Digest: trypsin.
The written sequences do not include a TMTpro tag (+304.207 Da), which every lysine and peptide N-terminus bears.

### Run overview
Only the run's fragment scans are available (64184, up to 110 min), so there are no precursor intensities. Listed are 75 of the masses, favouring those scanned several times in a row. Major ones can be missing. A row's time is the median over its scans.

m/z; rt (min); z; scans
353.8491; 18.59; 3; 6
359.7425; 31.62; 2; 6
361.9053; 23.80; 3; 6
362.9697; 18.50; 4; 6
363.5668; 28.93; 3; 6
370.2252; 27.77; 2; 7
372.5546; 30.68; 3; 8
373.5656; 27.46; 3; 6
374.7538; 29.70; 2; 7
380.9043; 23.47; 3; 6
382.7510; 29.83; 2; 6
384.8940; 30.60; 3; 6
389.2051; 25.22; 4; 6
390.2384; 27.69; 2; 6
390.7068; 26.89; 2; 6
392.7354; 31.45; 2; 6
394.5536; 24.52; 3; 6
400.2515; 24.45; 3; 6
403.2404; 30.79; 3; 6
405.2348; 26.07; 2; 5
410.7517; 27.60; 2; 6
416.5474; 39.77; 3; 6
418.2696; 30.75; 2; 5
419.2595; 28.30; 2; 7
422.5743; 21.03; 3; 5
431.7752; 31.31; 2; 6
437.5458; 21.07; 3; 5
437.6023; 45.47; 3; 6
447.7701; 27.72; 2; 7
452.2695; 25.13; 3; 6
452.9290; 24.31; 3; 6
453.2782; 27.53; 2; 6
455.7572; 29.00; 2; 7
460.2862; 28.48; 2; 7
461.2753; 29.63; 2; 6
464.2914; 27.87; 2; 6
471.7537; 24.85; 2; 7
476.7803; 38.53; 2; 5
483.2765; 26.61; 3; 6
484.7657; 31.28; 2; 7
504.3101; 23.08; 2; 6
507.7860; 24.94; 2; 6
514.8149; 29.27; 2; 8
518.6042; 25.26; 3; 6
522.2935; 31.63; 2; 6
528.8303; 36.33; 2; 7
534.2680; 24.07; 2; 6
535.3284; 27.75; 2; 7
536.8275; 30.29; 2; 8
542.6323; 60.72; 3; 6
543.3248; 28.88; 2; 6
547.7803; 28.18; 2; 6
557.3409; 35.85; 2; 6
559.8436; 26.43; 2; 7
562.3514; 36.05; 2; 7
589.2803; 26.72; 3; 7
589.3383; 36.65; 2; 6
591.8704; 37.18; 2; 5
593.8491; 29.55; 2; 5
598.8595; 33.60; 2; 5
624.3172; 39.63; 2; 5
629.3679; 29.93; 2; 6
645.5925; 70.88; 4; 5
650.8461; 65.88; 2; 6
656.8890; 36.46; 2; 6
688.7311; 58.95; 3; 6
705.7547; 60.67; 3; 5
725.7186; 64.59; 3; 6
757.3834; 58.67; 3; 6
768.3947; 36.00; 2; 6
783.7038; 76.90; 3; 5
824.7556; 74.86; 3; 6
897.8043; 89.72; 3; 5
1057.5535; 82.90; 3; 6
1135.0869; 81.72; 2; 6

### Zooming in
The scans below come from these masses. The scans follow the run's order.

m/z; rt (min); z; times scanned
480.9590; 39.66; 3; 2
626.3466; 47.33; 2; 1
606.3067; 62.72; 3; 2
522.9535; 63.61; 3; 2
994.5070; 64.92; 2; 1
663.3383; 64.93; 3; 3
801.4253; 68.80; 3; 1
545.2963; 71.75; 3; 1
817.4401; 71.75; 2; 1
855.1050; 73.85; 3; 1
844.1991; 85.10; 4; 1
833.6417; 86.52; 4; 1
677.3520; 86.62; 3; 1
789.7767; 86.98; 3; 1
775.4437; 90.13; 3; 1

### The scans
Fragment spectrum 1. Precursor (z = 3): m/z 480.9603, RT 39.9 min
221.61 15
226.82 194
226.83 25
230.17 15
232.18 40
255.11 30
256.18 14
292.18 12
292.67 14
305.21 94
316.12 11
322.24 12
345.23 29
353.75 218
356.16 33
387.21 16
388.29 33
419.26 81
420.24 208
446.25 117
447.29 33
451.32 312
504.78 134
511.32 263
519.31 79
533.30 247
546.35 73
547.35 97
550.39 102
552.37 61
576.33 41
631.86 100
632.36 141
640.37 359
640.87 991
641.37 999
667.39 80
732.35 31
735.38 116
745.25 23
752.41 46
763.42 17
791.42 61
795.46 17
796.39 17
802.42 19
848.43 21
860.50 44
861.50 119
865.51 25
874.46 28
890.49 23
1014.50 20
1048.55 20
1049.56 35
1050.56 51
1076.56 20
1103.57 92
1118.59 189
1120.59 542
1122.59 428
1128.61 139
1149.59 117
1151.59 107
Annotation:
y1	451.32
y2	550.39
y3^2	353.75
y6^2	511.32
b1	420.24
b2	519.31
b4	735.38
b5^2	446.25
y3-17^2	345.23
b5-17	874.46
cleaved tag	305.21
Proposed peptide: DVTDRVK [more likely than not]

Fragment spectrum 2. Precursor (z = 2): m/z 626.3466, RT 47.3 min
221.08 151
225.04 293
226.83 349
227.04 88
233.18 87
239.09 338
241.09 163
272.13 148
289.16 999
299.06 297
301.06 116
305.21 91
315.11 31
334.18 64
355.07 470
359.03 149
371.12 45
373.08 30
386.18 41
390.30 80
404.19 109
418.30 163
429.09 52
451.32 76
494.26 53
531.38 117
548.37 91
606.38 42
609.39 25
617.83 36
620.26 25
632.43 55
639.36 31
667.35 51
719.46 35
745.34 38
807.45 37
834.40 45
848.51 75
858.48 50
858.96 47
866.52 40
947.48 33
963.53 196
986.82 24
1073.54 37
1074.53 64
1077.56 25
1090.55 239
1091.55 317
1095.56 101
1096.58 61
Annotation:
y2	289.16
y3	404.19
y5	620.26
y7	834.40
b1	418.30
b2	531.38
b3	632.43
b4	719.46
b5	848.51
b6	963.53
b7	1077.56
y2-17	272.13
y3-18	386.18
a1	390.30
parent-17^2	617.83
cleaved tag	305.21
Proposed peptide: ILTSEN[+0.9840]NR [almost certain]

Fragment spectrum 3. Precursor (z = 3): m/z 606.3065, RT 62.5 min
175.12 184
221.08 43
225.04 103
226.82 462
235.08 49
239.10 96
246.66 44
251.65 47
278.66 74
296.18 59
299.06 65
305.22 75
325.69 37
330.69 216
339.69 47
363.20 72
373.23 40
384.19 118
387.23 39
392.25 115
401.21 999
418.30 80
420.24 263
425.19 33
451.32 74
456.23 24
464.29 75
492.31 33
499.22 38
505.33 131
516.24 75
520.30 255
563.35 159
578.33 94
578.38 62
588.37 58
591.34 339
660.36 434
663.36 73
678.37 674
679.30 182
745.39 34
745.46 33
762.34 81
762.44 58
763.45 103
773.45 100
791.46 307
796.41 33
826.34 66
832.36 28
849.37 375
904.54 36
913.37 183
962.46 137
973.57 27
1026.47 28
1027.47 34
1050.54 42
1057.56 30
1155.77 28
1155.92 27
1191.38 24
Annotation:
y1	175.12
y3	401.21
y4	516.24
y5	679.30
y6	826.34
y7	913.37
b1	392.25
b2	520.30
b3	591.34
b4	678.37
b5	791.46
b6	904.54
y3-17	384.19
y4-17	499.22
y6-64	762.34
y7-64	849.37
y8-64	962.46
b4-18	660.36
b5-18	773.45
b7-18	973.57
a2	492.31
int. SM[+15.9949]	235.08
cleaved tag	305.22
Proposed peptide: SQASLLSM[+15.9949]YDPER [almost certain]

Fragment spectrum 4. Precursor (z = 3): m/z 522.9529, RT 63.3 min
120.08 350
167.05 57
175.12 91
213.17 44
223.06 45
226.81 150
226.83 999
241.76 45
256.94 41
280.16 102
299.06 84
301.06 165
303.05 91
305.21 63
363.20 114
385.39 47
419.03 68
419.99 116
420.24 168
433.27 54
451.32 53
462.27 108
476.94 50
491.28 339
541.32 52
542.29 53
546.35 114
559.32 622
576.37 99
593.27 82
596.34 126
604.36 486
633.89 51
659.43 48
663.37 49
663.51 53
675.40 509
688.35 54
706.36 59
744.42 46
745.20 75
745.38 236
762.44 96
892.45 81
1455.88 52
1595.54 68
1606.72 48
Annotation:
y1	175.12
y3	363.20
y4	462.27
y5	559.32
y5^2	280.16
y7	745.38
y8	892.45
b1	420.24
b2	491.28
b3	604.36
b4	675.40
y5-17	542.29
a3	576.37
imm. F	120.08
cleaved tag	305.21
Proposed peptide: DALAFGEPVSTR [almost certain]

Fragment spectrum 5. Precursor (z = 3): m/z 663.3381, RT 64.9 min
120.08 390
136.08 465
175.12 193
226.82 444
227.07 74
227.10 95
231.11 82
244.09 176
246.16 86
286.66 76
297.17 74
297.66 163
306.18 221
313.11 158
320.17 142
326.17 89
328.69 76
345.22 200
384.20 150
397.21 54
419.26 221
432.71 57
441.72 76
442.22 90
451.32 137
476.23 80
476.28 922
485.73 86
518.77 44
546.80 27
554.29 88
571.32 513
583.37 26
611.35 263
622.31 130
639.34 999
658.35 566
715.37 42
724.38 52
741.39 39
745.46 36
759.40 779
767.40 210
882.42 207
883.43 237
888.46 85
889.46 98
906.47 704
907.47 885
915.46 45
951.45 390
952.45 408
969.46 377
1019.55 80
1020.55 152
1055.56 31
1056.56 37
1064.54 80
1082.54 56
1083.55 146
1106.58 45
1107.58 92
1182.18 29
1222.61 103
Annotation:
y1	175.12
y2	246.16
y3	345.22
y5	571.32
y6	658.35
y7	759.40
y8	906.47
y9	1019.55
y10	1106.58
b1	419.26
b2	476.28
b3	639.34
b4	767.40
b5	882.42
b6	969.46
b7	1082.54
y5-17	554.29
y7-18	741.39
y8-18	888.46
b3-17	622.31
b6-18	951.45
b7-18	1064.54
a3	611.35
int. PE	227.10
int. QD	244.09
int. PEV	326.17
int. PEVA	397.21
imm. F	120.08
imm. Y	136.08
b6-18 M+1	952.45
Proposed peptide: NGYQDSLFTSPEVAR [almost certain]

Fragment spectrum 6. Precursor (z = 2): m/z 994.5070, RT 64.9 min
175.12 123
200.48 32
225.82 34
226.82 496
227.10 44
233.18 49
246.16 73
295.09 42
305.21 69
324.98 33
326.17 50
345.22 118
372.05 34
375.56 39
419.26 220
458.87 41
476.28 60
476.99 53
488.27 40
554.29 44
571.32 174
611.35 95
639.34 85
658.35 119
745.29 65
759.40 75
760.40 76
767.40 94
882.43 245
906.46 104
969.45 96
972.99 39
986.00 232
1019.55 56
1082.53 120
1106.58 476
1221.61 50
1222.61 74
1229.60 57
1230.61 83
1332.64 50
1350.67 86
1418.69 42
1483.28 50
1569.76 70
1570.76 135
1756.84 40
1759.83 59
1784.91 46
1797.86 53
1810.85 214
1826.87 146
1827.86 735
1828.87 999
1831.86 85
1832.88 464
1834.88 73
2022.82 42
Same neutral mass as scan 5, at another charge and at about the same time. The peaks in common include scan 5's y2, y3, y5, y6, y7, y8, y9 and y10.
Annotation:
y1	175.12
y2	246.16
y3	345.22
y5	571.32
y6	658.35
y7	759.40
y8	906.46
y9	1019.55
y10	1106.58
y11	1221.61
y14	1569.76
b1	419.26
b2	476.28
b3	639.34
b4	767.40
b5	882.43
b6	969.45
b7	1082.53
b8	1229.60
y5-17	554.29
y12-17	1332.64
a3	611.35
parent-17^2	986.00
int. PEV	326.17
cleaved tag	305.21
y11 M+1	1222.61
b8 M+1	1230.61
Proposed peptide: NGYQDSLFTSPEVAR [almost certain]

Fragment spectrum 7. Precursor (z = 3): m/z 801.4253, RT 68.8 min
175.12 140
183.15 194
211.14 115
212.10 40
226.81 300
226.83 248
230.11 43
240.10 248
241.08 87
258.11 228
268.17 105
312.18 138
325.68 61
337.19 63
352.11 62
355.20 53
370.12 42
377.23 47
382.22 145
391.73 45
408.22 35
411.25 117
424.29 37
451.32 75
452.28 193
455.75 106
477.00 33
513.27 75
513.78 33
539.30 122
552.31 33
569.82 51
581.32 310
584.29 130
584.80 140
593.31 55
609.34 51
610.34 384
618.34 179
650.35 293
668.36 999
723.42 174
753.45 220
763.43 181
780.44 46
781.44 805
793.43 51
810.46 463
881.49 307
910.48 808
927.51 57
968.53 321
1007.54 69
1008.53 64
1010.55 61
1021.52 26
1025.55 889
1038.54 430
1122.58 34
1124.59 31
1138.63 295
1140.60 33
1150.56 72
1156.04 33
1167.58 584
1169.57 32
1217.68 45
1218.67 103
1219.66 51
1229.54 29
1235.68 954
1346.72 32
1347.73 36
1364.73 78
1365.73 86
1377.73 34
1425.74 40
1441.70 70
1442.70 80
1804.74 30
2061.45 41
Annotation:
y1	175.12
y2	312.18
y3	411.25
y4	539.30
y5	610.34
y6	723.42
y7	810.46
y8	881.49
y9	968.53
y10	1025.55
y10^2	513.27
y11	1138.63
y11^2	569.82
y12	1235.68
y12^2	618.34
y13	1364.73
b1	452.28
b2	581.32
b3	668.36
b4	781.44
b5	910.48
b6	1038.54
b7	1167.58
b9	1377.73
y5-17	593.31
y7-17	793.43
y10-18	1007.54
y10-17	1008.53
y12-18	1217.68
y12-17	1218.67
y12-18^2	609.34
y13-18	1346.72
b3-18	650.35
b4-18	763.43
b6-17	1021.52
b7-17	1150.56
a1	424.29
a4	753.45
a6	1010.55
int. PL-28	183.15
int. PL	211.14
int. EQ-28	230.11
int. EQ-18	240.10
int. EQ	258.11
int. PLG	268.17
int. PLGS	355.20
y13-18 M+1	1347.73
y13 M+1	1365.73
Proposed peptide: FESIEQEPLGSASIAQVHR [almost certain]

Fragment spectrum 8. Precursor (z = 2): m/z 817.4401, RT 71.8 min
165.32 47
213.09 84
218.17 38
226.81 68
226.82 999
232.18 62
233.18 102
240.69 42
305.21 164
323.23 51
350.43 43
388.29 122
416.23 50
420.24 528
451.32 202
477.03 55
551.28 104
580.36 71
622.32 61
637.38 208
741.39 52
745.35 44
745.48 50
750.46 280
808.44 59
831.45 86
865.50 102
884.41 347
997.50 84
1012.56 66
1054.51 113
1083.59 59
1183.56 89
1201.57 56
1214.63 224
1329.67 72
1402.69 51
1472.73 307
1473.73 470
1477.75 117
Annotation:
y1	451.32
y2	580.36
y3	637.38
y4	750.46
y5	865.50
y6	1012.56
y7	1083.59
y8	1214.63
b1	420.24
b2	551.28
b3	622.32
b5	884.41
b6	997.50
b7	1054.51
b8	1183.56
parent-18^2	808.44
cleaved tag	305.21
Proposed peptide: N[+0.9840]MAFDLGEK [almost certain]

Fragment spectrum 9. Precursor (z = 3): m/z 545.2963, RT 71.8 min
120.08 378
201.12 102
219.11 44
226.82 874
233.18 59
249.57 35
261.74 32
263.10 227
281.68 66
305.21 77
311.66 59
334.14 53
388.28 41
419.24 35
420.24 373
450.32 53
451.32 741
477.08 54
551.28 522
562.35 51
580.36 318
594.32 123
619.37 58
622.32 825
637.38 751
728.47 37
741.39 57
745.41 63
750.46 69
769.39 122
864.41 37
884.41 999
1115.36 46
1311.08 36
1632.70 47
Same neutral mass as scan 8, in a different charge state and at about the same time. Shared peaks include that scan's b1, b2, b3, b5, y1, y2, y3 and y4.
Annotation:
y1	451.32
y2	580.36
y3	637.38
y4	750.46
b1	420.24
b2	551.28
b3	622.32
b4	769.39
b5	884.41
y2-18	562.35
y2-18^2	281.68
y3-18	619.37
a3	594.32
a4	741.39
int. AF	219.11
int. FD	263.10
int. AFD	334.14
imm. F	120.08
cleaved tag	305.21
Proposed peptide: N[+0.9840]MAFDLGEK [almost certain]

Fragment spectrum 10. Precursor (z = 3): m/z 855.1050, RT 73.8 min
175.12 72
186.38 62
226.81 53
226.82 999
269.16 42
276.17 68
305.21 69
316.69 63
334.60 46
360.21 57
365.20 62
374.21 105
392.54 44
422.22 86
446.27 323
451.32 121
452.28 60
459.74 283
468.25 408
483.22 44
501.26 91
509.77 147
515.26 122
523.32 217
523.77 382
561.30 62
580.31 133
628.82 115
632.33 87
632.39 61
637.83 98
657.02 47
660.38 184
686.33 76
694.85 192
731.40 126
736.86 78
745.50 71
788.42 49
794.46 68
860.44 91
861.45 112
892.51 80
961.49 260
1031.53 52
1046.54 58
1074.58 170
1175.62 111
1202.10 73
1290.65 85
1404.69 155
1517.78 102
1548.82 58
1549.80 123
Annotation:
y1	175.12
y4	446.27
y5	561.30
y6	632.33
y7	731.40
y8	860.44
y9	961.49
y10	1074.58
y11	1175.62
y12	1290.65
y13	1404.69
y14	1517.78
b1	452.28
b2	523.32
b3	660.38
b4^2	374.21
b5	861.45
b6^2	459.74
b7^2	523.77
b8^2	580.31
b10^2	694.85
b4-18^2	365.20
b5-18^2	422.22
b7-17^2	515.26
b9-17^2	628.82
b10-17^2	686.33
b11-17^2	736.86
a3	632.39
cleaved tag	305.21
Proposed peptide: FAHSNGQLNDTLTEVADGTLR [almost certain]

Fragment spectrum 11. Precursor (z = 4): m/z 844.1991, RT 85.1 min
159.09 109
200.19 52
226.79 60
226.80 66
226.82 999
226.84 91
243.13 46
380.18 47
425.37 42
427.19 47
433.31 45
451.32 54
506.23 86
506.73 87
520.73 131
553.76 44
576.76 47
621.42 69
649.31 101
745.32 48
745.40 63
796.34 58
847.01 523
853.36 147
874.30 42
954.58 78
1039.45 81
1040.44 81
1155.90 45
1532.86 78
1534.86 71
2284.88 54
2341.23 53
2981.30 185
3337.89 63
Annotation:
y1	451.32
y3	621.42
y10^2	847.01
b4	649.31
b5	796.34
b6	853.36
b7	1039.45
y1-18	433.31
imm. W	159.09
b7 M+1	1040.44
Proposed peptide: N[+0.9840]GGDM[+15.9949]GWLEDATIPDELKNAGLK [highly likely]

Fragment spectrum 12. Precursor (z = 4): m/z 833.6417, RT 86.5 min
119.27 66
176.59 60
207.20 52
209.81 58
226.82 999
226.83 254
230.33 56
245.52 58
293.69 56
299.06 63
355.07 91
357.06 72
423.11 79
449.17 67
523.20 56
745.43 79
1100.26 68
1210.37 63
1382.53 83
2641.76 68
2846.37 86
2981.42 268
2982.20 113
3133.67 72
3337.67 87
Annotation: no ion series assigned
Proposed peptide: not identified

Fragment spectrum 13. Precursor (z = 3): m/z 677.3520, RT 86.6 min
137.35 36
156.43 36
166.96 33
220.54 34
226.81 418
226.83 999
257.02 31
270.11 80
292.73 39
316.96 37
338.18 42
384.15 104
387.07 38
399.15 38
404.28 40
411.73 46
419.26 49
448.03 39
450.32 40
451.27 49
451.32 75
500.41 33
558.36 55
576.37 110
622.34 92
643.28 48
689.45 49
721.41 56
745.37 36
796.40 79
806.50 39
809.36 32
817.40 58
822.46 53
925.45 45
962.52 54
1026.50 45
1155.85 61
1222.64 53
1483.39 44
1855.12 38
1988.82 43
Annotation:
y2	338.18
y3	451.27
y6	796.40
y7	925.45
y8	1026.50
b1	404.28
b3	576.37
b4	689.45
b3-18	558.36
Proposed peptide: VATLEDATEMVN[+0.9840]LYR [highly likely]

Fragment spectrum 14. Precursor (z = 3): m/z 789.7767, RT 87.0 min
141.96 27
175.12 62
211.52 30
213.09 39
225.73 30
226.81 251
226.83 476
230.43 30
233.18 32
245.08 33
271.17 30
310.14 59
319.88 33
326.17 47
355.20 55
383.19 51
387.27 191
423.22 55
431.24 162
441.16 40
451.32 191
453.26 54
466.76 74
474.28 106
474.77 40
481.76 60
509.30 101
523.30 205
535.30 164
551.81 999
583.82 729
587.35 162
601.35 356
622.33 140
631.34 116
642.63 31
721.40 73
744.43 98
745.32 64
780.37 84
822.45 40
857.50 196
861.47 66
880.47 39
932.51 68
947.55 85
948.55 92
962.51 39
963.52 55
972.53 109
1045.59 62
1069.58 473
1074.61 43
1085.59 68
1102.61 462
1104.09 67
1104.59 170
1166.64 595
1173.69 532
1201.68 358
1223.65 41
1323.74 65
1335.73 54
Annotation:
y1	175.12
y3	387.27
y5	631.34
y6	744.43
y7	857.50
y8	972.53
y9	1069.58
y9^2	535.30
y10	1166.64
y10^2	583.82
b5	861.47
b5^2	431.24
b6	932.51
b6^2	466.76
b7	1045.59
b7^2	523.30
b8	1102.61
b8^2	551.81
b9	1201.68
b9^2	601.35
y2-17	271.17
b8-17	1085.59
a9	1173.69
int. PD	213.09
int. ED	245.08
int. PPD	310.14
int. PDL	326.17
int. PPDL	423.22
Proposed peptide: RAEAEALGVPPDLIEDVLR [almost certain]
Another precursor seems to contribute: TTDVTGTIELPEGVEMVMPGDNIK, charge 4, m/z 789.42; its peaks: y1 451.32, b3 622.33, b4 721.40, b5 822.45, y6 947.55, b10 1335.73

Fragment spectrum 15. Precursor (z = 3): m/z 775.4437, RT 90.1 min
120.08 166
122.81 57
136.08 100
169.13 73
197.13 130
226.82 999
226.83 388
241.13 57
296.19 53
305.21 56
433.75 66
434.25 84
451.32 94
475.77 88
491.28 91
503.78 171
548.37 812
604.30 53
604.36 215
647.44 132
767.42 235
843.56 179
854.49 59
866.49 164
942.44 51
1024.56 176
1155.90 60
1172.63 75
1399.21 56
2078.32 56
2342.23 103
Annotation:
y1	451.32
y2	548.37
y3	647.44
y5	843.56
b1	434.25
b2	491.28
b3	604.36
b4	767.42
b5	866.49
b7	1024.56
int. PV-28	169.13
int. PV	197.13
int. PVV	296.19
imm. F	120.08
imm. Y	136.08
cleaved tag	305.21
Proposed peptide: EGIYVTGFFYPVVPK [almost certain]

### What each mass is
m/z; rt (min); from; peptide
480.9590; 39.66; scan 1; DVTDRVK (uncertain)
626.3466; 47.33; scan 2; ILTSEN[+0.9840]NR
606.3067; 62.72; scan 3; SQASLLSM[+15.9949]YDPER
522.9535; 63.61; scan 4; DALAFGEPVSTR
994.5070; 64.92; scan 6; NGYQDSLFTSPEVAR
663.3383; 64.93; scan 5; NGYQDSLFTSPEVAR
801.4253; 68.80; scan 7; FESIEQEPLGSASIAQVHR
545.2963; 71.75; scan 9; N[+0.9840]MAFDLGEK
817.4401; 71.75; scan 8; N[+0.9840]MAFDLGEK
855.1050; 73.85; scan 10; FAHSNGQLNDTLTEVADGTLR
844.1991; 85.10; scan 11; N[+0.9840]GGDM[+15.9949]GWLEDATIPDELKNAGLK
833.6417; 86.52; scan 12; unknown
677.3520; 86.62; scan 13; VATLEDATEMVN[+0.9840]LYR
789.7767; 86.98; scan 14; RAEAEALGVPPDLIEDVLR
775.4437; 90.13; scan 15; EGIYVTGFFYPVVPK